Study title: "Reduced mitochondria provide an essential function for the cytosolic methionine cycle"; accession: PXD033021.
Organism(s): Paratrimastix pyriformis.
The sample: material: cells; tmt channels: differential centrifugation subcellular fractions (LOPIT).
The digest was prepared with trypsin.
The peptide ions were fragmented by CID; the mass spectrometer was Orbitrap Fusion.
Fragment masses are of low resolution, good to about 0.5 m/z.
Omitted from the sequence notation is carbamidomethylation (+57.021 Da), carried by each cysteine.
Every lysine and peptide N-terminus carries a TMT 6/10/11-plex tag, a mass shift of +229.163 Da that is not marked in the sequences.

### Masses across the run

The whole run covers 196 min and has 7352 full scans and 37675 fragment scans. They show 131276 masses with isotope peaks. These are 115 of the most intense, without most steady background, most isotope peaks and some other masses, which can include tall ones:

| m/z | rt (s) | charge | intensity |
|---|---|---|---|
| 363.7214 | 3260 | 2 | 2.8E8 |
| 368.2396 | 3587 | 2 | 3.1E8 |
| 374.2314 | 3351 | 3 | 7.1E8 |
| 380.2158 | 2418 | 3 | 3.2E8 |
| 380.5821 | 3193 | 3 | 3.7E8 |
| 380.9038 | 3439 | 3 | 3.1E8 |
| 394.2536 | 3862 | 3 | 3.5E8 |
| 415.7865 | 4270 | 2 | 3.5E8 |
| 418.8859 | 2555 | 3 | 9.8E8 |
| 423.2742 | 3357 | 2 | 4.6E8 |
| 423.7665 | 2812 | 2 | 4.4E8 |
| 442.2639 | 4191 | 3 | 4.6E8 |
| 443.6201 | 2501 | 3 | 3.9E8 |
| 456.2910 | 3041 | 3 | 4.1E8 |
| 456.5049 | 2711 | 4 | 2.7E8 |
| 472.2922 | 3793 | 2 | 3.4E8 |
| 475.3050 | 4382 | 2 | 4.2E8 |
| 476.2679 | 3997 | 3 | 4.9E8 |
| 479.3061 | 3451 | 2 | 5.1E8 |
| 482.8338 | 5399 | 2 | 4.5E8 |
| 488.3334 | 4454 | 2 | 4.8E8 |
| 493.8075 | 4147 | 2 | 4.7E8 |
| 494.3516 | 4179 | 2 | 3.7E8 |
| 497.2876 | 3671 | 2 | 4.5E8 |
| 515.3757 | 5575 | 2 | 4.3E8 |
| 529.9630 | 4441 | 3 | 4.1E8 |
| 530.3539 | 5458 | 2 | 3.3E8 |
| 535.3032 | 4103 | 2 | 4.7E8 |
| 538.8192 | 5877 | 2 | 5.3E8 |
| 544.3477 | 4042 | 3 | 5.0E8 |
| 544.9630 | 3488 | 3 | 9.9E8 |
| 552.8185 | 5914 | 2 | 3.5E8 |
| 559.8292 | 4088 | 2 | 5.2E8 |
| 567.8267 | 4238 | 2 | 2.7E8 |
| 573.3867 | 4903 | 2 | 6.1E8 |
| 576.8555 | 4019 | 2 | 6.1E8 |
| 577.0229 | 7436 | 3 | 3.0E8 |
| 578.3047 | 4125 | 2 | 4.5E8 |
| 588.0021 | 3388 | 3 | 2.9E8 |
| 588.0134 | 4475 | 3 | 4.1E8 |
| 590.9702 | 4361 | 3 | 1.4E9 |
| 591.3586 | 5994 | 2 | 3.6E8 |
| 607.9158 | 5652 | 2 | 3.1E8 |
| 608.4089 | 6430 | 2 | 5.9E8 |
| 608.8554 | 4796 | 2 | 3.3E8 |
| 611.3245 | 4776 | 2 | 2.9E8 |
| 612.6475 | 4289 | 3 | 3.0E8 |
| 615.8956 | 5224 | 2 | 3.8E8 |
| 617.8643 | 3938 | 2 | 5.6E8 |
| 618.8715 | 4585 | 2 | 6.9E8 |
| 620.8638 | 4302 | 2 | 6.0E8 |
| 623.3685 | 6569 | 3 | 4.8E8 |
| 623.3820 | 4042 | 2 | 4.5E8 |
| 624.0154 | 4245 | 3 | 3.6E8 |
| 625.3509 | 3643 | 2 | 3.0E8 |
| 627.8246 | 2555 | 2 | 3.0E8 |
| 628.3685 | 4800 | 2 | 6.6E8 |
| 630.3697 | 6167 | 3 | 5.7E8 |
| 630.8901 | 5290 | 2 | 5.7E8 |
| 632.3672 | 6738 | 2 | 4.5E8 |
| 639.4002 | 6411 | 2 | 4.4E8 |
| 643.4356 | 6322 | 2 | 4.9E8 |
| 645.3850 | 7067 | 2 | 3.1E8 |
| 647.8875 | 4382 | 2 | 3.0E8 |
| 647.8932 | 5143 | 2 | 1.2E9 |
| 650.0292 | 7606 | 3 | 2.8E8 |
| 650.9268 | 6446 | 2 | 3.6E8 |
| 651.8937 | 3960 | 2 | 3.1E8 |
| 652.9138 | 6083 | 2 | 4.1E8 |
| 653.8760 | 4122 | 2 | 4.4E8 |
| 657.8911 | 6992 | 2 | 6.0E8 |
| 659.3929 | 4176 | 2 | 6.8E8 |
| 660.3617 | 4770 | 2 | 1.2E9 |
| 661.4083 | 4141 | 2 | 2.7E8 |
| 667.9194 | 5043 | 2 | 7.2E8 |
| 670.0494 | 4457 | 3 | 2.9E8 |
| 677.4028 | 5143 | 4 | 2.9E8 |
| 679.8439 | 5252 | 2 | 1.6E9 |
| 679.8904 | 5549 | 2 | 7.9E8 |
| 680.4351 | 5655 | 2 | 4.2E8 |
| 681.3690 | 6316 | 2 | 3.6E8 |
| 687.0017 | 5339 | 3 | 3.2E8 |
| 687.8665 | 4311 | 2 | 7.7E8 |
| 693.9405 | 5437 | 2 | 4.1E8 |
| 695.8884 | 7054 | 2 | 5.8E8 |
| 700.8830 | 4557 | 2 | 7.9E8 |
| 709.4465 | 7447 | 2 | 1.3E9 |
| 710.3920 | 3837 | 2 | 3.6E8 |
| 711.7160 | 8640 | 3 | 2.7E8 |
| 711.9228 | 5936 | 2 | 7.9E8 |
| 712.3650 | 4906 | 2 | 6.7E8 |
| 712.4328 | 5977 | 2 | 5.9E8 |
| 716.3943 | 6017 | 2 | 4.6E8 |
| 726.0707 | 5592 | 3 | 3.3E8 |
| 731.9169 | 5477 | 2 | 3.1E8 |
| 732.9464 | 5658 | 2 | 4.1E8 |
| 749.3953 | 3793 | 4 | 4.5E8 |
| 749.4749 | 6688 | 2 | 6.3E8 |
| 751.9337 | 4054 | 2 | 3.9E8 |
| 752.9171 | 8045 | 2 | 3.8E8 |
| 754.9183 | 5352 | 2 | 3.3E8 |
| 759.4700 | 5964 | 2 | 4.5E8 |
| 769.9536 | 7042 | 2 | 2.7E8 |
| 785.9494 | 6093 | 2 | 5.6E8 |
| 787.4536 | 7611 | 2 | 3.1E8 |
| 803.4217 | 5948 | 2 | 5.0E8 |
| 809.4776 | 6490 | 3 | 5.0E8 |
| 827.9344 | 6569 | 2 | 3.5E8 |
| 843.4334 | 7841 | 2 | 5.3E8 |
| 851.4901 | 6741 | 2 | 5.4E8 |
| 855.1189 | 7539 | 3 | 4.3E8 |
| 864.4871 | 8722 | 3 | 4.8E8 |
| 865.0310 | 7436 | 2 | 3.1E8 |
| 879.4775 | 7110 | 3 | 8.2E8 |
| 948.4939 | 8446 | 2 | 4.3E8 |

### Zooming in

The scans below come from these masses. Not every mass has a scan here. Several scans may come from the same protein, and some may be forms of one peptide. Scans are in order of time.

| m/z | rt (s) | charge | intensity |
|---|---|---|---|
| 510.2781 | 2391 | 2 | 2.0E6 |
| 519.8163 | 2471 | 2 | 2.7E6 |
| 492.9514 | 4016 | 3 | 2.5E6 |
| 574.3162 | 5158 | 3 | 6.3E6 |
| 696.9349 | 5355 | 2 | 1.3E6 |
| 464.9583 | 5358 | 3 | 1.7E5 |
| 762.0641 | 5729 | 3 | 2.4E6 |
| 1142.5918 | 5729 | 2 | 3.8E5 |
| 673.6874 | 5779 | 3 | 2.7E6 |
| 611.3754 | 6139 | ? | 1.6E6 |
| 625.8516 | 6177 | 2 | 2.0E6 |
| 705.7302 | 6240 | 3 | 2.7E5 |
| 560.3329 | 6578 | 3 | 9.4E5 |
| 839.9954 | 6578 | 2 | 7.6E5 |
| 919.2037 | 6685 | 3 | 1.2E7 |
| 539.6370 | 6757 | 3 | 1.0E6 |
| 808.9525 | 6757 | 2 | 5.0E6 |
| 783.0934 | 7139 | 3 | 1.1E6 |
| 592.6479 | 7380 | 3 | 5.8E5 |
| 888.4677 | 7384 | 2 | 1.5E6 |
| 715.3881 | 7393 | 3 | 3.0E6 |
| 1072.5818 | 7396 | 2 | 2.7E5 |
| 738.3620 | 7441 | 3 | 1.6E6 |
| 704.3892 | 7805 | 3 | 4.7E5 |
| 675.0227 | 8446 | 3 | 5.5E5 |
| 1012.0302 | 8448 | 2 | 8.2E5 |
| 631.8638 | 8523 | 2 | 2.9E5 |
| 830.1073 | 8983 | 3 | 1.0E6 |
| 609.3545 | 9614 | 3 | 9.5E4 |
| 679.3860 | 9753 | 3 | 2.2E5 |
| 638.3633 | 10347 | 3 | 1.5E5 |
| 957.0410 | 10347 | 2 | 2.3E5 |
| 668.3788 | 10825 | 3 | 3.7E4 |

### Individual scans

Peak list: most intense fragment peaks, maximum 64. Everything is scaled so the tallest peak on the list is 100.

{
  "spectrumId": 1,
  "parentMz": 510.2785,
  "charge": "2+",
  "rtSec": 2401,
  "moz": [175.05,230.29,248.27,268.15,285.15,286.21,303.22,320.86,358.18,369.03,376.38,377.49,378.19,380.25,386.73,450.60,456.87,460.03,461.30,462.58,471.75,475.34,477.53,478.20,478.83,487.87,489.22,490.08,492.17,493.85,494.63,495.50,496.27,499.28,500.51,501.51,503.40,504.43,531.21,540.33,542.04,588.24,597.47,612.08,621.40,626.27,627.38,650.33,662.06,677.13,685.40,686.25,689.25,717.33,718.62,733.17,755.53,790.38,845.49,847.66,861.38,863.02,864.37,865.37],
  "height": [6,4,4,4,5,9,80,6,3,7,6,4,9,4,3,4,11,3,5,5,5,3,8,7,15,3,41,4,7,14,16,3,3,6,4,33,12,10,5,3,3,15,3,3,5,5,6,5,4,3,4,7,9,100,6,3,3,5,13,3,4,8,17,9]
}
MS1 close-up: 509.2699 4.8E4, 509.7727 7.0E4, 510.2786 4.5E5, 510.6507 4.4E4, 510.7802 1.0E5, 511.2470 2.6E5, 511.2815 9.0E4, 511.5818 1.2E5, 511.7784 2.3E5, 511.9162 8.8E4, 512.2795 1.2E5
Likeliest peptide: GAMVEQR, probability 0.99
Protein: Linear gramicidin synthase subunit C (PAPYR_2616, A0ABQ8UQN4)
Peak assignments: y1 (175.05), y2-H2O (285.15), y2-NH3 (286.21), y2 (303.22), b2 (358.18), a3 (461.30), b3 (489.22), b3 13C (490.08), precursor-H2O++ (501.51), y4 (531.21), b4 (588.24), a5 (689.25), b5 (717.33), b6 (845.49)

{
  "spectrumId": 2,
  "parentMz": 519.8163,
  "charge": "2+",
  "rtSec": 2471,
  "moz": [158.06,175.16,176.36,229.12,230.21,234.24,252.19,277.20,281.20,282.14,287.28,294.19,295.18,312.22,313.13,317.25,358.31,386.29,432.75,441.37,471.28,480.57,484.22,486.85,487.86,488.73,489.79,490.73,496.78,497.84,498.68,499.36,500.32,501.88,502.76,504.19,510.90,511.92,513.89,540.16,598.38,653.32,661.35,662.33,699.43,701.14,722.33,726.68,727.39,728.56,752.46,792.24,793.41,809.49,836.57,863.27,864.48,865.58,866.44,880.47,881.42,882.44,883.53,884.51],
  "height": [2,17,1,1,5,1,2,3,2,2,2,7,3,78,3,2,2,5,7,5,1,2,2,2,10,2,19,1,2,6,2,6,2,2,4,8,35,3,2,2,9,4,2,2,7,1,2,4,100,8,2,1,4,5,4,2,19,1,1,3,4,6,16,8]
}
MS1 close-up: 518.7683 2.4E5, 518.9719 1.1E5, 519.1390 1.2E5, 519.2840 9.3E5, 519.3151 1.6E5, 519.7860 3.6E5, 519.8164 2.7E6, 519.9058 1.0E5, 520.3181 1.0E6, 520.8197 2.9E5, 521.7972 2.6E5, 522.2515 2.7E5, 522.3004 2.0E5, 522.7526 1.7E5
Likeliest peptide: GVLVEHR, probability 0.99
Protein: Linear gramicidin synthase subunit C (PAPYR_2616, A0ABQ8UQN4)
Peak assignments: y1 (175.16), b1 (287.28), y2-H2O (294.19), y2 (312.22), b2 (386.29), y3 (441.37), b3 (499.36), b3 13C (500.32), precursor-H2O++ (510.90), b4 (598.38), y5 (653.32), b5 (727.39), b5 13C (728.56), a6 (836.57), b6 (864.48), b6 13C (865.58)

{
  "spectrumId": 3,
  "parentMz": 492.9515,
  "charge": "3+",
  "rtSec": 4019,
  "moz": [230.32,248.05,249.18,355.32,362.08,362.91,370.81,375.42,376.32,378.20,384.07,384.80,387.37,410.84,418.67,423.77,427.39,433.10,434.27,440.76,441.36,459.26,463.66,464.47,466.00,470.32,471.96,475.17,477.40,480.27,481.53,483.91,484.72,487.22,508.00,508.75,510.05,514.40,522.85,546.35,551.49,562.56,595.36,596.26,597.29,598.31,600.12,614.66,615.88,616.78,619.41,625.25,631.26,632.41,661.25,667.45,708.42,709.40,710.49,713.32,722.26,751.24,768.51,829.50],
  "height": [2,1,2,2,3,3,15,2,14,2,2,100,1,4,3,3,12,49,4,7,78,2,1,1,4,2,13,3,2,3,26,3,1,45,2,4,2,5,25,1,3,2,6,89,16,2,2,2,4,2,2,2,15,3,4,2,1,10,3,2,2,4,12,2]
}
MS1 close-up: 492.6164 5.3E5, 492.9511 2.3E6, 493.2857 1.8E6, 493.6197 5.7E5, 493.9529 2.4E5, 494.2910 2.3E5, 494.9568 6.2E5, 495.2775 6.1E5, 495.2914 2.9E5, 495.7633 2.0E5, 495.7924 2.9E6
Likeliest peptide: GMVNHLYGK, probability 0.85; or something unlisted, probability 0.15
Protein: Linear gramicidin synthase subunit C (PAPYR_2616, A0ABQ8UQN4)
Peak assignments: y4++ (355.32), y1 (376.32), b5++ (384.80), y5++ (423.77), y2 (433.10), y2 13C (434.27), b6++ (441.36), precursor-H2O+++ (487.22), b7++ (522.85), y3 (596.26), y3 13C (597.29), b4 (631.26), b4 13C (632.41), y4 (709.40), y4 13C (710.49), b5 (768.51)

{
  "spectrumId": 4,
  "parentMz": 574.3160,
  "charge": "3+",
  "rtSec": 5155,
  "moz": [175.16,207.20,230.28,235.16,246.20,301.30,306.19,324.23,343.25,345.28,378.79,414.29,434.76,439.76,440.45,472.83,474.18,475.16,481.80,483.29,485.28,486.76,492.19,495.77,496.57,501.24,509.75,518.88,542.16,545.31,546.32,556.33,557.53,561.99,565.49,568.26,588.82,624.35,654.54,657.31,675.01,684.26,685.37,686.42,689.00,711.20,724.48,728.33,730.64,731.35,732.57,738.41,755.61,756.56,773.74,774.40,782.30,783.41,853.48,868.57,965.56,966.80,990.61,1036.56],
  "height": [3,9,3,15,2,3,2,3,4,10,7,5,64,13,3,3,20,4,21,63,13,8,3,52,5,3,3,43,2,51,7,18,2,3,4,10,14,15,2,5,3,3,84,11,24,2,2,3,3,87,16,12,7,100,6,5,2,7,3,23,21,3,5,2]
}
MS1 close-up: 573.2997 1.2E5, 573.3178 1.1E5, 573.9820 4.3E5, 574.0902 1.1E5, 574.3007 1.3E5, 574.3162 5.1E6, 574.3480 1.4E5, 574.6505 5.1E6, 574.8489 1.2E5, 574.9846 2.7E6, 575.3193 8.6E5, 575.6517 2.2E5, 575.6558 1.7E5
Likeliest peptide: ALAAEAPHWAEVAR, probability 0.99
Protein: Linear gramicidin synthase subunit C (PAPYR_2616, A0ABQ8UQN4)
Peak assignments: y1 (175.16), y2 (246.20), b1 (301.30), y3 (345.28), b2 (414.29), y7++ (434.76), y4 (474.18), y4 13C (475.16), y8++ (483.29), b3 (485.28), b8-H2O++ (486.76), b8++ (495.77), y9-H2O++ (509.75), y9++ (518.88), y5 (545.31), y5 13C (546.32), b4 (556.33), b4 13C (557.53), precursor-H2O+++ (568.26), b9++ (588.82), b10++ (624.35), y12++ (654.54), b5 (685.37), b5 13C (686.42), b11++ (689.00), y6 (731.35), b12++ or b6-H2O (738.41), b6 (756.56), b7 (853.48), y7 (868.57), y8 (965.56), b8 (990.61), y9 (1036.56)

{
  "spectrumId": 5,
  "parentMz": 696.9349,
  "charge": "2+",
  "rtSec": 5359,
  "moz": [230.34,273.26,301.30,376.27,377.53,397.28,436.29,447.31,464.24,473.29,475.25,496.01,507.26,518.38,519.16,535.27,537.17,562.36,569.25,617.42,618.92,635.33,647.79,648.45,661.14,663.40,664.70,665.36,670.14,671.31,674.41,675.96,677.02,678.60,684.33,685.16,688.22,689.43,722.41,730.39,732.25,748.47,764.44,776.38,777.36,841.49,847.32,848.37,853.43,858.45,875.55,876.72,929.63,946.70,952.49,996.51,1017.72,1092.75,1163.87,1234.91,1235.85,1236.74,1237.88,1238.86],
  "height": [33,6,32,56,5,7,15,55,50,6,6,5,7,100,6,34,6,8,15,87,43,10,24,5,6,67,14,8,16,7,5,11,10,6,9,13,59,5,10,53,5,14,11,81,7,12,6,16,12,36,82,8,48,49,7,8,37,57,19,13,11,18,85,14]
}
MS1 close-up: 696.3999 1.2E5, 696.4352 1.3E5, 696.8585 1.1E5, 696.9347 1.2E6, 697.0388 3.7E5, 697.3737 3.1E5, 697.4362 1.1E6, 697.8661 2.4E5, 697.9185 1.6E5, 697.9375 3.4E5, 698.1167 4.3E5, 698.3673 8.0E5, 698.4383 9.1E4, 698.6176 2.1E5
Likeliest peptide: AYAQLVAAK, probability 0.99
Protein: Linear gramicidin synthase subunit C (PAPYR_2616, A0ABQ8UQN4)
Peak assignments: a1 (273.26), b1 (301.30), y1 (376.27), a2 (436.29), y2 (447.31), b2 (464.24), a3 (507.26), y3 (518.38), b3 (535.27), y4 (617.42), a4 (635.33), b4 (663.40), precursor-H2O++ (688.22), y5 (730.39), a5 (748.47), b5 (776.38), b5 13C (777.36), y6-NH3 (841.49), y6 (858.45), b6 (875.55), b6 13C (876.72), y7 (929.63), b7 (946.70), b8 (1017.72), y8 (1092.75)

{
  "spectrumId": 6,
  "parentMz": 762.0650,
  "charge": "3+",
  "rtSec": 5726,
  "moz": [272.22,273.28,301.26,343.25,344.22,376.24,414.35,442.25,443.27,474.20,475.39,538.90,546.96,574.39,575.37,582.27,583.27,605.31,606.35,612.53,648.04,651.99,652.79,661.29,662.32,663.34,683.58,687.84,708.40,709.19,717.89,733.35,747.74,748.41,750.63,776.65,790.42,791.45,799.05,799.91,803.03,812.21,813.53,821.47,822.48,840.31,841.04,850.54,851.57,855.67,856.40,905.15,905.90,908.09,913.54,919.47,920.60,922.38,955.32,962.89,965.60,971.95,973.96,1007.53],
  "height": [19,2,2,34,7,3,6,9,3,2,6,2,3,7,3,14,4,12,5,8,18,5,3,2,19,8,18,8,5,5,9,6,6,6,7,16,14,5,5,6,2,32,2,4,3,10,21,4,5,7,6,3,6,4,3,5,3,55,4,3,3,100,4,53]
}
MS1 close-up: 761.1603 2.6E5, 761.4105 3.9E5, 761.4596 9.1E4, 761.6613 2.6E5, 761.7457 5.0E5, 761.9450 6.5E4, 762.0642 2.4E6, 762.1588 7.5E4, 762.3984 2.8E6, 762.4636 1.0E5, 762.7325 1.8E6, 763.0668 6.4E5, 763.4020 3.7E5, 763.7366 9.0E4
Likeliest peptide: ALPAPAAGSEEAAEGAGYVAPR, probability 0.99
Protein: Linear gramicidin synthase subunit C (PAPYR_2616, A0ABQ8UQN4)
Peak assignments: y2 (272.22), b1 (301.26), y3 (343.25), b2 (414.35), y4 (442.25), y4 13C (443.27), b4 (582.27), b4 13C (583.27), y5 (605.31), y5 13C (606.35), b11++ (612.53), b12++ (648.04), y6 (662.32), y6 13C (663.34), b13++ (683.58), y7 (733.35), b15++ (776.65), y8 (790.42), y8 13C (791.45), b16++ (812.21), b7 (821.47), b7 13C (822.48), b17++ (840.31), y9 (919.47), y9 13C (920.60), b18++ (922.38), b9 (965.60), b19++ (971.95)

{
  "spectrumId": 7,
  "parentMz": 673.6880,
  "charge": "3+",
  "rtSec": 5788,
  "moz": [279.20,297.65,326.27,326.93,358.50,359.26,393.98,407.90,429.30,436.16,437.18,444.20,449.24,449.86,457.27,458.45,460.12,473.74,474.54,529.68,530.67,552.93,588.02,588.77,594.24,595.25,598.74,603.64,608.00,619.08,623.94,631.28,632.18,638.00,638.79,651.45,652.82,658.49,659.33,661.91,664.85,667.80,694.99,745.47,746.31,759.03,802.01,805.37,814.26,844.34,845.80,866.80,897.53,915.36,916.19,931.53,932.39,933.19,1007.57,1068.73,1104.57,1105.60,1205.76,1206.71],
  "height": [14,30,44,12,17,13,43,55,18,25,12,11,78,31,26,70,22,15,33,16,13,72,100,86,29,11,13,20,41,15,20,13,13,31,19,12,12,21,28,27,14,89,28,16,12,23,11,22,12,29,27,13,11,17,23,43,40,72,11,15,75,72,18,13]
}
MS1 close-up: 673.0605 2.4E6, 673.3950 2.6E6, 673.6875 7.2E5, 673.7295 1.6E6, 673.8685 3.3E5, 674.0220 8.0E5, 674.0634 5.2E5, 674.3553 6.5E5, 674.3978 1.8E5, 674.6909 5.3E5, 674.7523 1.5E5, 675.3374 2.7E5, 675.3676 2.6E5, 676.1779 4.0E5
Likeliest peptide: AGVHGYTPSDFELLQR, probability 0.99
Protein: Linear gramicidin synthase subunit C (PAPYR_2616, A0ABQ8UQN4)
Peak assignments: b4++ (297.65), b5++ (326.27), b6++ (407.90), a3 (429.30), b3 (457.27), b7++ (458.45), y9++ (552.93), y10++ (603.64), b10++ (608.00), b5 (651.45), y5 (658.49), precursor-H2O+++ (667.80), y6 (805.37), b6 (814.26), b7-H2O (897.53), b7 (915.36), y8 (1007.57), y9 (1104.57), y10 (1205.76), y10 13C (1206.71)

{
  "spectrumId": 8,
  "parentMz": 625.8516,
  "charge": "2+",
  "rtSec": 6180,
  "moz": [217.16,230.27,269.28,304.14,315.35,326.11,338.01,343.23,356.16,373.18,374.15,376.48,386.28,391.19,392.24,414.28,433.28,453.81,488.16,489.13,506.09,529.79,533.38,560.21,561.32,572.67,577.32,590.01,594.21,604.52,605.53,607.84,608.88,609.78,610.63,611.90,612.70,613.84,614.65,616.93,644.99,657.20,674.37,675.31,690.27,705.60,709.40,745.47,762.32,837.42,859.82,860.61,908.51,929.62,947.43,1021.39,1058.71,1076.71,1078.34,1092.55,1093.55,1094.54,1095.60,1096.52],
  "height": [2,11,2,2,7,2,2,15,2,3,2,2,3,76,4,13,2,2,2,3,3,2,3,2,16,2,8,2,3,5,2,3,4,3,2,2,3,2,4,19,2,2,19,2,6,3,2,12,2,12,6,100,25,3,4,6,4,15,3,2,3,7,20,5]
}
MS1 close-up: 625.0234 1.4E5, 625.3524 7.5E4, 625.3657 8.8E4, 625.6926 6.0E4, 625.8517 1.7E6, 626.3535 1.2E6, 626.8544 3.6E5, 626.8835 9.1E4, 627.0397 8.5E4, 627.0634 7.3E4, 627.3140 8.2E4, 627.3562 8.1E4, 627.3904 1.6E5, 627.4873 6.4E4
Likeliest peptide: LAFLADSER, probability 0.99
Protein: Linear gramicidin synthase subunit C (PAPYR_2616, A0ABQ8UQN4)
Peak assignments: y2 (304.14), a1 (315.35), b1 (343.23), y3-H2O (373.18), a2 (386.28), y3 (391.19), y3 13C (392.24), b2 (414.28), y4-NH3 (489.13), y4 (506.09), a3 (533.38), y5-NH3 (560.21), b3 (561.32), y5 (577.32), precursor-H2O++ (616.93), b4 (674.37), b4 13C (675.31), y6 (690.27), b5 (745.47), y7 (837.42), b6 (860.61), y8 (908.51), b7-H2O (929.62), b7 (947.43), b8-H2O (1058.71), b8 (1076.71)

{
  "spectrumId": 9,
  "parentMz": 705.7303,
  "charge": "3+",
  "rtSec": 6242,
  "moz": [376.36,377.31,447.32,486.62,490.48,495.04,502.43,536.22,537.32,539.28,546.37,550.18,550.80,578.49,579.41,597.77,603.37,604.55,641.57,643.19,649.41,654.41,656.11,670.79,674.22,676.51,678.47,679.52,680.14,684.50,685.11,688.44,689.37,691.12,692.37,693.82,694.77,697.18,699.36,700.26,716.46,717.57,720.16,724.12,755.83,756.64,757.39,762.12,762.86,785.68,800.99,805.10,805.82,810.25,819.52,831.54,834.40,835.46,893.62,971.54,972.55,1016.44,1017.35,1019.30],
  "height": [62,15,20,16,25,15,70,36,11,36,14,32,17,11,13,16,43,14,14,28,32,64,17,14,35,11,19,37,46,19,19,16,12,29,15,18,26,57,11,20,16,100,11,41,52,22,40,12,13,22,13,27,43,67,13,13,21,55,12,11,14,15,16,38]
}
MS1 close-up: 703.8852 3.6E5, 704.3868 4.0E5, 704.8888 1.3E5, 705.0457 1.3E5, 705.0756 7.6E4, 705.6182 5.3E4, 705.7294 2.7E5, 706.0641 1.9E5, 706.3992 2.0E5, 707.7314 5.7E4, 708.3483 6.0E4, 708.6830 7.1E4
Likeliest peptide: SFLAWHQGQDLGVAK, probability 0.98
Protein: Linear gramicidin synthase subunit C (PAPYR_2616, A0ABQ8UQN4)
Peak assignments: y1 (376.36), y1 13C (377.31), y2 (447.32), y3 (546.37), b7++ (550.18), y4 (603.37), y4 13C (604.55), y10++ (641.57), y5 (716.46), b11++ (757.39), b12++ (785.68), y6 (831.54), b5 (834.40), b6 (971.54), y8 (1016.44)

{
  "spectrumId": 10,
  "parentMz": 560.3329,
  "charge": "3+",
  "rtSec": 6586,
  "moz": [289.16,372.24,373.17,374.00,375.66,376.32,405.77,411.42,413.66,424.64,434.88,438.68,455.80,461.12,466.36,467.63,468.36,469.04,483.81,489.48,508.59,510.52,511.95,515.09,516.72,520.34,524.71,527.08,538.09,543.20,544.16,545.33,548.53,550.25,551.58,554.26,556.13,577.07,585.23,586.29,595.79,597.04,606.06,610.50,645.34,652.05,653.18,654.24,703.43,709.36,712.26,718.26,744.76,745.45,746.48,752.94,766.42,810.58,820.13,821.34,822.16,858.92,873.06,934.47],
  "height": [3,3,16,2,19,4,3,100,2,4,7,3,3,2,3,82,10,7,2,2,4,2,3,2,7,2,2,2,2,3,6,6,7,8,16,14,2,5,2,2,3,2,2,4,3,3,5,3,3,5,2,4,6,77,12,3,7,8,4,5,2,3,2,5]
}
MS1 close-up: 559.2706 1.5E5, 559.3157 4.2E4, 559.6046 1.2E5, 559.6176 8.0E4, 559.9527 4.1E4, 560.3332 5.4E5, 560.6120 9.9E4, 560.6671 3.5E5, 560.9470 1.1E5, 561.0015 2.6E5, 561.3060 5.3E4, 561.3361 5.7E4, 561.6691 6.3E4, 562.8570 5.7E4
Likeliest peptide: AAPPLAALPAPAAYR, probability 0.90
Protein: Linear gramicidin synthase subunit C (PAPYR_2616, A0ABQ8UQN4)
Peak assignments: b2 (372.24), y7++ (373.17), b6++ (375.66), b7++ (411.42), b8++ (467.63), b10++ (551.58), precursor-H2O+++ (554.26), y7 (745.45), y7 13C (746.48), b7 (821.34), b7 13C (822.16), b8 (934.47)

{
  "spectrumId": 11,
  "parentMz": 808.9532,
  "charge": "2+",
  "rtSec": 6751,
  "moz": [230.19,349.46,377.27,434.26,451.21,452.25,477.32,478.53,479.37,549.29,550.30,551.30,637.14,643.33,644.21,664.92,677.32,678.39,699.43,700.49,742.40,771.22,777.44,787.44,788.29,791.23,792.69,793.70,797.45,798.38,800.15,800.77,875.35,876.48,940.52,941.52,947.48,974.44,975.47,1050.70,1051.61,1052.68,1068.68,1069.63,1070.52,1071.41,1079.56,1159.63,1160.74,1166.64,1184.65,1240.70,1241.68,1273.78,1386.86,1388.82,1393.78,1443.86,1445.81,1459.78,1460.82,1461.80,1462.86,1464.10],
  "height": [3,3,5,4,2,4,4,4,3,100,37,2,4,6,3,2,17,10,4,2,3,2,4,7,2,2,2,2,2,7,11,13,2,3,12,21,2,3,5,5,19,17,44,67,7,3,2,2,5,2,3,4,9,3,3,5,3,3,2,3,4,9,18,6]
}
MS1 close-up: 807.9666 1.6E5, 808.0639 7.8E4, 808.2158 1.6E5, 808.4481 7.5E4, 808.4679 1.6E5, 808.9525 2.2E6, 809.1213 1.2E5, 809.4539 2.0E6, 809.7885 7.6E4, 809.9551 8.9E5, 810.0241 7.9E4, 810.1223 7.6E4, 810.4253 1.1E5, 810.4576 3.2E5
Likeliest peptide: FGDQPTVGQLLGR, probability 0.99
Protein: Linear gramicidin synthase subunit C (PAPYR_2616, A0ABQ8UQN4)
Peak assignments: b1 (377.27), b2 (434.26), b3 (549.29), b3 13C (550.30), y6 (643.33), y6 13C (644.21), b4 (677.32), b4 13C (678.39), y7 (742.40), precursor-H2O++ (800.15), precursor-NH3++ (800.77), b6 (875.35), y9 (940.52), b7 (974.44), y10-NH3 (1051.61), y10 (1068.68), b9 (1159.63), y11-NH3 (1166.64), y12 (1240.70)

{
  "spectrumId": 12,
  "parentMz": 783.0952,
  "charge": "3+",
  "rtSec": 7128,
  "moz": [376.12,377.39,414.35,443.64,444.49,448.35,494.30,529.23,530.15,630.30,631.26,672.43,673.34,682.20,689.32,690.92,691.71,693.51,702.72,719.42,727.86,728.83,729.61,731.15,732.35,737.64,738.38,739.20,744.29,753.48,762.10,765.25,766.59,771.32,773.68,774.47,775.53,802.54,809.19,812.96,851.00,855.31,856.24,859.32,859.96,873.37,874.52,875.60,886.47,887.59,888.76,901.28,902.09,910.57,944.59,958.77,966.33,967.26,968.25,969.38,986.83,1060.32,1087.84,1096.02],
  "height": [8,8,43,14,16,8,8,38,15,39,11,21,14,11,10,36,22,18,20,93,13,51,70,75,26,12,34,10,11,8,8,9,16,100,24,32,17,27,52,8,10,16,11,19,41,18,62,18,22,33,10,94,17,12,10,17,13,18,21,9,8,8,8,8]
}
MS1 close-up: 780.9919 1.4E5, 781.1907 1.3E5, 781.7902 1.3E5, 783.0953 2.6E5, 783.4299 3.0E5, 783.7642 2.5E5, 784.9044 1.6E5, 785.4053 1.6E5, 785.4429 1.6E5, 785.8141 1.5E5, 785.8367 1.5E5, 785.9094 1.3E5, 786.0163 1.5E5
Likeliest peptide: LVAYVVPTTETAAATTDPAAR, probability 0.99
Protein: Linear gramicidin synthase subunit C (PAPYR_2616, A0ABQ8UQN4)
Peak assignments: y4 or a2 (414.35), y5 (529.23), y5 13C (530.15), y6 (630.30), y6 13C (631.26), b11++ (702.72), y7 (731.15), y7 13C (732.35), b12++ (738.38), b13++ (773.68), y8 (802.54), b14++ (809.19), b15++ (859.96), y9 (873.37), b6 (874.52), b6 13C (875.60), y10 or y19-H2O++ (944.59)

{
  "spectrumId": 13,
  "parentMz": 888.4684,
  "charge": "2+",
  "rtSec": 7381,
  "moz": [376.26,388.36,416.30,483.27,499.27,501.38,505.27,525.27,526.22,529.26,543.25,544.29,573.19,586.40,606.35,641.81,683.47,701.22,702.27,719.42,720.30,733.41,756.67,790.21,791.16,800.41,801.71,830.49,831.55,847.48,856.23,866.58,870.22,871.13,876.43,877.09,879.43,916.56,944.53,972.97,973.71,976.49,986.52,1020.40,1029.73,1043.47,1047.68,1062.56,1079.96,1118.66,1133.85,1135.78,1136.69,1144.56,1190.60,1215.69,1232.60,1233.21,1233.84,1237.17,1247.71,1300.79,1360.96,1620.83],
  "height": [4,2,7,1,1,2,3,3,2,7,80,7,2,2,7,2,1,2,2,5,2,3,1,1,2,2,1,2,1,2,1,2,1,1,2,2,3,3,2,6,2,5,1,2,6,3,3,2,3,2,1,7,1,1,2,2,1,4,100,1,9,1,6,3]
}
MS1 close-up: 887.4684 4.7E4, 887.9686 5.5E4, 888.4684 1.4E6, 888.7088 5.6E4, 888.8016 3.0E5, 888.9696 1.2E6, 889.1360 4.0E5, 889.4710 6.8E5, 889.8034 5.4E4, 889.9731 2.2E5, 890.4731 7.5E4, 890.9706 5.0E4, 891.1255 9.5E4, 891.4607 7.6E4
Likeliest peptide: WIGFGGEAADPTLGR, probability 0.99
Protein: a variant or close relative of Linear gramicidin synthase subunit C (PAPYR_2616, A0ABQ8UQN4)
Peak assignments: b1 (416.30), y5-H2O (525.27), b2 (529.26), y5 (543.25), y5 13C (544.29), b3 (586.40), b4 (733.41), y8 (800.41), precursor-H2O++ (879.43), b7 (976.49), y11 (1043.47), b8 (1047.68), b9 (1118.66), b10 (1233.84), y13 (1247.71)

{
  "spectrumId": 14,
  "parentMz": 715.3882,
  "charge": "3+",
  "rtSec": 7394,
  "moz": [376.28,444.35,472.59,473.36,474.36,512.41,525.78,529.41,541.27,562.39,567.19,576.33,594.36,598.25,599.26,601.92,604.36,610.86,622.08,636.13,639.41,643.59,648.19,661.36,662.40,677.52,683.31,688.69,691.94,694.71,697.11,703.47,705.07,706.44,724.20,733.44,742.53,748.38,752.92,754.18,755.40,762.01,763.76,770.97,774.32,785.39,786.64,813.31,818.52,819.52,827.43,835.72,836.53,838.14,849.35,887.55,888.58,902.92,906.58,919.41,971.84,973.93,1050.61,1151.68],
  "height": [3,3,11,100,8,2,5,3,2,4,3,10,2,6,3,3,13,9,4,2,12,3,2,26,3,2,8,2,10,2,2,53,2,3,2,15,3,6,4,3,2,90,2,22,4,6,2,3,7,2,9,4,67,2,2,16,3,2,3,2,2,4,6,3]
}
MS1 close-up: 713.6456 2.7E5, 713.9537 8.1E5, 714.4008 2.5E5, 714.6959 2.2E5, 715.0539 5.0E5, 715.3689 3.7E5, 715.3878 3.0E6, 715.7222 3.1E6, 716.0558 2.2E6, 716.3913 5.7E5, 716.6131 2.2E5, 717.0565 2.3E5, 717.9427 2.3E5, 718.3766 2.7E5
Likeliest peptide: SLVNMIYTSGSTGMPK, probability 0.99
Protein: Linear gramicidin synthase subunit C (PAPYR_2616, A0ABQ8UQN4)
Peak assignments: y1 (376.28), y2 (473.36), y2 13C (474.36), b3 (529.41), b8++ (576.33), y3 (604.36), b9-H2O++ (610.86), b10-H2O++ (639.41), y4 (661.36), y4 13C (662.40), b11++ (691.94), b12-H2O++ (733.44), b13-H2O++ (762.01), b13++ (770.97), b14-H2O++ (827.43), b14++ (836.53), b6 (887.55), b6 13C (888.58), y7 (906.58), b7 (1050.61), b8 (1151.68)

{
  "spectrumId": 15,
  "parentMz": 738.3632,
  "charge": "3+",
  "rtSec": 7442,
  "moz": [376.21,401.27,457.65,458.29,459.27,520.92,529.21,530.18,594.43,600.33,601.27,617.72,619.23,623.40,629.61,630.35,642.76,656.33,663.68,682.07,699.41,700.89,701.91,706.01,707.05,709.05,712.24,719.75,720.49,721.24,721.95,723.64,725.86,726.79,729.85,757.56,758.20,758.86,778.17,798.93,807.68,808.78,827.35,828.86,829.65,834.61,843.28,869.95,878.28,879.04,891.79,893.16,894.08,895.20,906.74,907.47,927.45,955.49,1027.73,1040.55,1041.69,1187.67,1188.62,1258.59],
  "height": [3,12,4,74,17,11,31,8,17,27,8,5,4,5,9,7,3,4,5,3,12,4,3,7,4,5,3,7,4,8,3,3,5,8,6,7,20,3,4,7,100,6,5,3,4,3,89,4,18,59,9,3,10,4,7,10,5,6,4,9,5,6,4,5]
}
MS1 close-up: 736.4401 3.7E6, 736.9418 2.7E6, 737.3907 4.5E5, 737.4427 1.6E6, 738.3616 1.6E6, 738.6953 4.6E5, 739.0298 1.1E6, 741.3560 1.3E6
Likeliest peptide: CCFTELFAQQVAAGPER, probability 0.99
Protein: Linear gramicidin synthase subunit C (PAPYR_2616, A0ABQ8UQN4)
Peak assignments: y3 (401.27), y4 (458.29), y4 13C (459.27), b6++ (520.92), y5 (529.21), y5 13C (530.18), b7++ (594.43), y6 (600.33), y6 13C (601.27), b8++ (629.61), y7 (699.41), b10++ (758.20), y14++ (758.86), b11++ (807.68), b12++ (843.28), b13++ (878.28), b5 (927.45), b6 (1040.55), b6 13C (1041.69), b7 (1187.67), b7 13C (1188.62), b8 (1258.59)

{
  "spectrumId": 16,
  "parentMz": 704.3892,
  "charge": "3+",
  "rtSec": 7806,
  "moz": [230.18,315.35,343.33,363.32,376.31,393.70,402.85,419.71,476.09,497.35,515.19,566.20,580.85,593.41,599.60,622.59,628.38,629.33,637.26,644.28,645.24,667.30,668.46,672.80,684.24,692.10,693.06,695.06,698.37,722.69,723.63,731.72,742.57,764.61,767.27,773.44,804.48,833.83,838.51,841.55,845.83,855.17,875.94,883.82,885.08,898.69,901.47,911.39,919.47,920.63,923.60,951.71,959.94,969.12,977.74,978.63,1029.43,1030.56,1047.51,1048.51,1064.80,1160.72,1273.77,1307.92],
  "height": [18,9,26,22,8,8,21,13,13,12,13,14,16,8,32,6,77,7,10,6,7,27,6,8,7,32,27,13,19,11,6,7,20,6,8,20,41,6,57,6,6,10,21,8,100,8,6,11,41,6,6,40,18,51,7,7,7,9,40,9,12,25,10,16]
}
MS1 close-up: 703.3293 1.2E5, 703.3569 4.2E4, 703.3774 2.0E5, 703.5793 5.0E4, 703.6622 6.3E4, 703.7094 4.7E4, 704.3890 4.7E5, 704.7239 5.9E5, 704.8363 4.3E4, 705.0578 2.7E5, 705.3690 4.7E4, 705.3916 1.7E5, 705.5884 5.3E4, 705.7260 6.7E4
Likeliest peptide: IPGMPLLLQDHTYLDR, probability 0.99
Protein: Linear gramicidin synthase subunit C (PAPYR_2616, A0ABQ8UQN4)
Peak assignments: a1 (315.35), b1 (343.33), b5++ (363.32), y6++ (402.85), b3 (497.35), y4 (566.20), y9++ (580.85), b4 (628.38), b4 13C (629.33), y10++ (637.26), y5 (667.30), y5 13C (668.46), y12++ (742.57), b12-H2O++ (764.61), b12++ (773.44), y6 (804.48), b6 (838.51), b13++ (855.17), y15-H2O++ (875.94), y15++ (885.08), y7-H2O (901.47), b14++ (911.39), y7 (919.47), y7 13C (920.63), a7 (923.60), b7 (951.71), b15++ (969.12), y8-H2O (1029.43), y8 (1047.51), y8 13C (1048.51), b8 (1064.80), y9 (1160.72), y10 (1273.77), b10 (1307.92)

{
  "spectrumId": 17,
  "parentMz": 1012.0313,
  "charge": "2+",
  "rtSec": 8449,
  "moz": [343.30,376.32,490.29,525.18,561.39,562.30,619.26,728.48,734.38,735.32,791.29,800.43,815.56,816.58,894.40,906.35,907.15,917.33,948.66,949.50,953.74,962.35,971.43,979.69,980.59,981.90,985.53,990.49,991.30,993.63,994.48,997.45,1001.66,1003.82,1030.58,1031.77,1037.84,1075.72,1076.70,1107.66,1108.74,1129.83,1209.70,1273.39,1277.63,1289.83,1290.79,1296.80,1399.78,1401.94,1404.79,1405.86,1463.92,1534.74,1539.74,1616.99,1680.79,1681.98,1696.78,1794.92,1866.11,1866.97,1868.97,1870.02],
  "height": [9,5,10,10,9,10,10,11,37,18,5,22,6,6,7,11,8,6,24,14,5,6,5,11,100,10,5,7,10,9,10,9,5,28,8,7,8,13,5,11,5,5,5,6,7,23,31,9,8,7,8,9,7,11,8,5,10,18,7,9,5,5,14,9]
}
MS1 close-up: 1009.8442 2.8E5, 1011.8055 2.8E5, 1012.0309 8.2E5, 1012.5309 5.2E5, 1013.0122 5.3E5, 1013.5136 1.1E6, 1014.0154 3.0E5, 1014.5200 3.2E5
Likeliest peptide: LFEDCVNTSPFPVLR, probability 0.99
Protein: Linear gramicidin synthase subunit C (PAPYR_2616, A0ABQ8UQN4)
Peak assignments: b1 (343.30), b2 (490.29), b3 (619.26), y6 (728.48), b4 (734.38), b4 13C (735.32), y7 (815.56), b5 (894.40), b6 (993.63), precursor-NH3++ (1003.82), y9 (1030.58), b7 (1107.66), b7 13C (1108.74), b9-H2O (1277.63), y11 (1289.83), y12 (1404.79), b11 (1539.74), y14 (1680.79)

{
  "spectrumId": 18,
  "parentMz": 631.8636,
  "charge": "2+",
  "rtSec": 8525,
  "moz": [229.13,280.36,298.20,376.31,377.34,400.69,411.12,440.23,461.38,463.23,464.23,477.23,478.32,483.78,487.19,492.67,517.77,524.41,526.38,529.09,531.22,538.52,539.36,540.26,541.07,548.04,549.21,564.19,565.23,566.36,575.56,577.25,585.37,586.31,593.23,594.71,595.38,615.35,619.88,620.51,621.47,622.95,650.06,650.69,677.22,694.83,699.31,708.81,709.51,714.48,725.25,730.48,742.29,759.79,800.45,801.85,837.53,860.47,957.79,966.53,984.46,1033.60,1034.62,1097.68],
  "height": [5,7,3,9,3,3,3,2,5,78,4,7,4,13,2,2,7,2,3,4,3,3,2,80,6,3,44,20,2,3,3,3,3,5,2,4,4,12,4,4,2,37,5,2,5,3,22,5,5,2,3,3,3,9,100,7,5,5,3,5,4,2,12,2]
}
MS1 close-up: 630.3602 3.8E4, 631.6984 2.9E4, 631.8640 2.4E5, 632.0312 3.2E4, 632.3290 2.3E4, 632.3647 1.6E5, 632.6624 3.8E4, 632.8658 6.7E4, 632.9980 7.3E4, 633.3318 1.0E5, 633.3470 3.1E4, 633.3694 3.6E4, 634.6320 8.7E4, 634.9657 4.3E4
Likeliest peptide: EQVLTPSLF, probability 0.99
Protein: Linear gramicidin synthase subunit C (PAPYR_2616, A0ABQ8UQN4)
Peak assignments: y4 (463.23), y4 13C (464.23), b2 (487.19), y5 (564.19), y5 13C (565.23), b3 (586.31), precursor-H2O++ (622.95), b4 (699.31), b5 (800.45), b7-H2O (966.53), b7 (984.46), b8 (1097.68)

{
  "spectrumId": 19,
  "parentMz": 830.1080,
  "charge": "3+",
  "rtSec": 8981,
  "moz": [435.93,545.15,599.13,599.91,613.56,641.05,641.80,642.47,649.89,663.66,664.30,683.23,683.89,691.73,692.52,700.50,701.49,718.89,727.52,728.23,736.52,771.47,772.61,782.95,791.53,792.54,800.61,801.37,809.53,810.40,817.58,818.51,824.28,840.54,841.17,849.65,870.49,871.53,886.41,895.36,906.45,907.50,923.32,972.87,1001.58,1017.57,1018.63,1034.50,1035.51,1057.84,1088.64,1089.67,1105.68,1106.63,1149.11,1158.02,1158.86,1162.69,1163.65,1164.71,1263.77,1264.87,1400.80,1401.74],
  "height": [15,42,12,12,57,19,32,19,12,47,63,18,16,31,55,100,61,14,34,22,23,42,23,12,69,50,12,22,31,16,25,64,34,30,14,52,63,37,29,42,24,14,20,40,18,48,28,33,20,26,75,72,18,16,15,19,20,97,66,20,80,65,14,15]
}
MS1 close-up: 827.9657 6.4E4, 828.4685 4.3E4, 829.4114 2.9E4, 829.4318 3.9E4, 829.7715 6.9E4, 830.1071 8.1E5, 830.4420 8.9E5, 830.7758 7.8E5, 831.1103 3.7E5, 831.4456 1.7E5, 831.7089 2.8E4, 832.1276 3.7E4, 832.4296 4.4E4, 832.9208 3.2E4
Likeliest peptide: ELLDAVFAHTGAQDFVGLAER, probability 0.99
Protein: Linear gramicidin synthase subunit C (PAPYR_2616, A0ABQ8UQN4)
Peak assignments: b6++ (435.93), y5 (545.15), b9++ (613.56), b10++ (664.30), b11++ (692.52), b4 (700.50), b12-H2O++ (718.89), b12++ (728.23), y14++ (736.52), b5 (771.47), b5 13C (772.61), b13-H2O++ (782.95), y7 (791.53), precursor-H2O+++ (824.28), b14++ (849.65), b6 (870.49), b6 13C (871.53), y17++ (895.36), y8 (906.45), y8 13C (907.50), b15++ (923.32), b16++ (972.87), b7 (1017.57), b7 13C (1018.63), y9 (1034.50), y9 13C (1035.51), b18++ (1057.84), b8 (1088.64), y10 (1105.68), y10 13C (1106.63), b20++ (1158.02), y11 (1162.69), y11 13C (1163.65), y12 (1263.77), y12 13C (1264.87), y13 (1400.80), y13 13C (1401.74)

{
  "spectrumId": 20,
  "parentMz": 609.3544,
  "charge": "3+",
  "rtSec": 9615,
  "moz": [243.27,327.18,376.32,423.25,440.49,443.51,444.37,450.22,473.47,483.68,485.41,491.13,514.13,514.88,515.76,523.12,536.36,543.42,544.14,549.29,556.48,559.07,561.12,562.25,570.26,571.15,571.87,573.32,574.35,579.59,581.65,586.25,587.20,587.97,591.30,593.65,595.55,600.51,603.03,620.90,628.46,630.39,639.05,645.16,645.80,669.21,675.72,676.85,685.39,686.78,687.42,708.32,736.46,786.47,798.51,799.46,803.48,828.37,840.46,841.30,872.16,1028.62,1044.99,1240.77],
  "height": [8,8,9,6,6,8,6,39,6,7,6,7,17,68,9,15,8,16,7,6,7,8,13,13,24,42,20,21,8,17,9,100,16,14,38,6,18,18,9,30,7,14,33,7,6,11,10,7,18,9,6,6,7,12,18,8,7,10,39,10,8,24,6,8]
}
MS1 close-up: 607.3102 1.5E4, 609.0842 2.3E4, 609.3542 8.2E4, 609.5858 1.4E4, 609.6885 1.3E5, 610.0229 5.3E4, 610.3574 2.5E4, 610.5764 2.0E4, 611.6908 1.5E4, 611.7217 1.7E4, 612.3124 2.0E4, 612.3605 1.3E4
Likeliest peptide: AEGVTVLELVPTQIQ, probability 0.90
Protein: Linear gramicidin synthase subunit C (PAPYR_2616, A0ABQ8UQN4)
Peak assignments: b7++ (450.22), b8++ (514.88), b9-H2O++ (562.25), b9++ (571.15), y5 or b4 (586.25), b10++ (620.90), y6 (685.39), b5 (687.42), b6 (786.47), y7 (798.51), y7 13C (799.46), b14++ (840.46), b8 (1028.62), b10 or y11 (1240.77)

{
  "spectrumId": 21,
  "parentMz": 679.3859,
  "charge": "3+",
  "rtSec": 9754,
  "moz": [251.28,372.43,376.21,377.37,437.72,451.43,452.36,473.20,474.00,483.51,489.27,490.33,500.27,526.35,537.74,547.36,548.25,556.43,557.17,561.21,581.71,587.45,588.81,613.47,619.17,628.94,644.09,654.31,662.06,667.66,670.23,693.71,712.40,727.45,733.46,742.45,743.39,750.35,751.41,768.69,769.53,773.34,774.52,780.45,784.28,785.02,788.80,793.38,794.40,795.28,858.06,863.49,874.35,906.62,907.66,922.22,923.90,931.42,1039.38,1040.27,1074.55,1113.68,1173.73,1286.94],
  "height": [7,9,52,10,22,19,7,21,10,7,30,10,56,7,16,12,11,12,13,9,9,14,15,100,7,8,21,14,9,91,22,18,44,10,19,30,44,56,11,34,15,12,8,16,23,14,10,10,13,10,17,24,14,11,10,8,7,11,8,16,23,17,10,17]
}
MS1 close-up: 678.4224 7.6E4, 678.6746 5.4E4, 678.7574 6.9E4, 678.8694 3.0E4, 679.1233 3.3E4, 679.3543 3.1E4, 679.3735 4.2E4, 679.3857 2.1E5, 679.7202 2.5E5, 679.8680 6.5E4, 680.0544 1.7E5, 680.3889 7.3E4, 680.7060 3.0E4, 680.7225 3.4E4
Likeliest peptide: TLAEVMAEVLHLPVER, probability 0.99
Protein: a variant or close relative of Linear gramicidin synthase subunit C (PAPYR_2616, A0ABQ8UQN4)
Peak assignments: y6++ (376.21), y4 (500.27), y10++ (581.71), b9++ (587.45), y5 (613.47), b10++ (644.09), b11++ (712.40), y6-NH3 (733.46), b5 (743.39), y6 (750.35), y6 13C (751.41), b12++ (768.69), b14-H2O++ (858.06), y7 (863.49), b6 (874.35), b15++ (931.42), b8 (1074.55), b9 (1173.73)

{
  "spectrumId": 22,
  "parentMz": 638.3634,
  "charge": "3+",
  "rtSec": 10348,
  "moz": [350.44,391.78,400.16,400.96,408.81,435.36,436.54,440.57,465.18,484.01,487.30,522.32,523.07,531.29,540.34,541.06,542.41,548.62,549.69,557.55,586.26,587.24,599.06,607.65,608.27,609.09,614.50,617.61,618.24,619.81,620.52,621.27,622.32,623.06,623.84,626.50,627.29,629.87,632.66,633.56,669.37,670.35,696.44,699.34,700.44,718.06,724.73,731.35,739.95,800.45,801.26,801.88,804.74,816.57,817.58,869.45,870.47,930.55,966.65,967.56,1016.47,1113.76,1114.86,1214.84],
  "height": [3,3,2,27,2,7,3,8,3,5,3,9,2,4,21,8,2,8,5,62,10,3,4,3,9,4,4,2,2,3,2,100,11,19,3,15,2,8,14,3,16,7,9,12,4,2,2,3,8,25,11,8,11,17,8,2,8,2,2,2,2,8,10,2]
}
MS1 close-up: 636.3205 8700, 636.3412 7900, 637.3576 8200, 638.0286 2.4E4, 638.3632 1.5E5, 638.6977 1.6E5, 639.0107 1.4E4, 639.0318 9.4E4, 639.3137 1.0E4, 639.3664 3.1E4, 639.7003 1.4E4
Against scan 18, this peptide measures about 650.36 Da heavier. Shared peaks include that scan's b2, b3, b4 and b5. Moved by the same mass: scan 18's y4 to 1113.76 (y9 here), y5 to 1214.84 (y10 here).
Likeliest peptide: EQVLTPSLFFSFLR, probability 0.99
Protein: Linear gramicidin synthase subunit C (PAPYR_2616, A0ABQ8UQN4)
Peak assignments: b5++ (400.96), y6++ (408.81), y3 (435.36), y7++ (465.18), b2 (487.30), y4 (522.32), b8-H2O++ (540.34), y9++ (557.55), b3 (586.26), b3 13C (587.24), y10++ (608.27), b9++ (623.06), precursor-H2O+++ (632.66), y5 (669.37), y5 13C (670.35), b10++ (696.44), b4 (699.34), b4 13C (700.44), b11++ (739.95), b5 (800.45), b5 13C (801.26), y6 (816.57), y6 13C (817.58), b13++ (870.47), y8 (1016.47), y9 (1113.76), y10 (1214.84)

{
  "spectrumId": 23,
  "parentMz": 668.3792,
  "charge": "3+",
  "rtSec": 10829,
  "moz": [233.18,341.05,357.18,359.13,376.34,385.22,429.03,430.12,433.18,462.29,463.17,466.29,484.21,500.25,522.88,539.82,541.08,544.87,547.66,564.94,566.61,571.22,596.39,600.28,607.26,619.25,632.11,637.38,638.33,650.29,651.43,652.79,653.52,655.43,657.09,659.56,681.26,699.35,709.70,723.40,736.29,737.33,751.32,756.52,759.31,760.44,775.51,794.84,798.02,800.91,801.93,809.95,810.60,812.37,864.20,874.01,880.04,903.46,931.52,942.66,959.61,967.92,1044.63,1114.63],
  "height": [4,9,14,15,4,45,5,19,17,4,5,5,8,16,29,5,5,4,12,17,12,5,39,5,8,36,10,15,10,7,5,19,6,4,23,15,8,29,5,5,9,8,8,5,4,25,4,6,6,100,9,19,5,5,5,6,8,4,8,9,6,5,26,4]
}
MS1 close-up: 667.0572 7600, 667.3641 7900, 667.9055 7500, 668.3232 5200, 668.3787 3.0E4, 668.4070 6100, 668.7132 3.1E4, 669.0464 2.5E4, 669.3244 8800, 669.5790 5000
Likeliest peptide: GIEDMVGLFINTVPLR, probability 0.99
Protein: Linear gramicidin synthase subunit C (PAPYR_2616, A0ABQ8UQN4)
Peak assignments: y3 (385.22), y4 (484.21), b8++ (522.88), b9++ (596.39), b10++ (652.79), y6 (699.35), b12++ (760.44), b5 (775.51), b13-H2O++ (800.91), b13++ (809.95), y7 (812.37), b7 (931.52), y8 (959.61), b8 (1044.63)

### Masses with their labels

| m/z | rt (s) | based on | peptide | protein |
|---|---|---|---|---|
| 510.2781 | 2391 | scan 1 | GAMVEQR | Linear gramicidin synthase subunit C (A0ABQ8UQN4) |
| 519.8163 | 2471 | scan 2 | GVLVEHR | Linear gramicidin synthase subunit C (A0ABQ8UQN4) |
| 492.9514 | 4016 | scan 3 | GMVNHLYGK | Linear gramicidin synthase subunit C (A0ABQ8UQN4) |
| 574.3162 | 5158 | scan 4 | ALAAEAPHWAEVAR | Linear gramicidin synthase subunit C (A0ABQ8UQN4) |
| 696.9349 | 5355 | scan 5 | AYAQLVAAK | Linear gramicidin synthase subunit C (A0ABQ8UQN4) |
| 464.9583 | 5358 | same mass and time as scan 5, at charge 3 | AYAQLVAAK | Linear gramicidin synthase subunit C (A0ABQ8UQN4) |
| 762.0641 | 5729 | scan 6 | ALPAPAAGSEEAAEGAGYVAPR | Linear gramicidin synthase subunit C (A0ABQ8UQN4) |
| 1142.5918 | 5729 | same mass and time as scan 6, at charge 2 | ALPAPAAGSEEAAEGAGYVAPR | Linear gramicidin synthase subunit C (A0ABQ8UQN4) |
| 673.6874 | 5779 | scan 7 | AGVHGYTPSDFELLQR | Linear gramicidin synthase subunit C (A0ABQ8UQN4) |
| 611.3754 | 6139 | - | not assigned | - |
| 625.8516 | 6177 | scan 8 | LAFLADSER | Linear gramicidin synthase subunit C (A0ABQ8UQN4) |
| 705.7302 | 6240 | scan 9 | SFLAWHQGQDLGVAK | Linear gramicidin synthase subunit C (A0ABQ8UQN4) |
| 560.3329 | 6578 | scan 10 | AAPPLAALPAPAAYR | Linear gramicidin synthase subunit C (A0ABQ8UQN4) |
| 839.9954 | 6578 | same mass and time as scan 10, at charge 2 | AAPPLAALPAPAAYR | Linear gramicidin synthase subunit C (A0ABQ8UQN4) |
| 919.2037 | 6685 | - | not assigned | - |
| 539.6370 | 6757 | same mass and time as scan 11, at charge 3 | FGDQPTVGQLLGR | Linear gramicidin synthase subunit C (A0ABQ8UQN4) |
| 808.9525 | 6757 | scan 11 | FGDQPTVGQLLGR | Linear gramicidin synthase subunit C (A0ABQ8UQN4) |
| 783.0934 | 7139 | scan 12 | LVAYVVPTTETAAATTDPAAR | Linear gramicidin synthase subunit C (A0ABQ8UQN4) |
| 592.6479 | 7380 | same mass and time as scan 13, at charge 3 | WIGFGGEAADPTLGR | a variant or close relative of Linear gramicidin synthase subunit C (A0ABQ8UQN4) |
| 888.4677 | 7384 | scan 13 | WIGFGGEAADPTLGR | a variant or close relative of Linear gramicidin synthase subunit C (A0ABQ8UQN4) |
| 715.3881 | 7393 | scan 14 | SLVNMIYTSGSTGMPK | Linear gramicidin synthase subunit C (A0ABQ8UQN4) |
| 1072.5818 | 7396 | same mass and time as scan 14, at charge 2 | SLVNMIYTSGSTGMPK | Linear gramicidin synthase subunit C (A0ABQ8UQN4) |
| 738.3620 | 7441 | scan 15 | CCFTELFAQQVAAGPER | Linear gramicidin synthase subunit C (A0ABQ8UQN4) |
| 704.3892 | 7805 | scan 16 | IPGMPLLLQDHTYLDR | Linear gramicidin synthase subunit C (A0ABQ8UQN4) |
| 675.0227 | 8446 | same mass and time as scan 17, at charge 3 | LFEDCVNTSPFPVLR | Linear gramicidin synthase subunit C (A0ABQ8UQN4) |
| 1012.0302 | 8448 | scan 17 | LFEDCVNTSPFPVLR | Linear gramicidin synthase subunit C (A0ABQ8UQN4) |
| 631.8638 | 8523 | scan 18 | EQVLTPSLF | Linear gramicidin synthase subunit C (A0ABQ8UQN4) |
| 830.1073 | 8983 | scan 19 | ELLDAVFAHTGAQDFVGLAER | Linear gramicidin synthase subunit C (A0ABQ8UQN4) |
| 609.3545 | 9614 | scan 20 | AEGVTVLELVPTQIQ | Linear gramicidin synthase subunit C (A0ABQ8UQN4) |
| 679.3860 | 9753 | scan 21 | TLAEVMAEVLHLPVER | a variant or close relative of Linear gramicidin synthase subunit C (A0ABQ8UQN4) |
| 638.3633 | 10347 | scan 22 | EQVLTPSLFFSFLR | Linear gramicidin synthase subunit C (A0ABQ8UQN4) |
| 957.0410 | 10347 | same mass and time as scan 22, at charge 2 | EQVLTPSLFFSFLR | Linear gramicidin synthase subunit C (A0ABQ8UQN4) |
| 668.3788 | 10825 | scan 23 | GIEDMVGLFINTVPLR | Linear gramicidin synthase subunit C (A0ABQ8UQN4) |

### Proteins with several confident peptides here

- Scans 1, 2, 3, 4, 5, 6, 7, 8, 9, 10, 11, 12, 13, 14, 15, 16, 17, 18, 19, 20, 21, 22 and 23: 23 peptides of Linear gramicidin synthase subunit C (PAPYR_2616, A0ABQ8UQN4) or of its close relatives.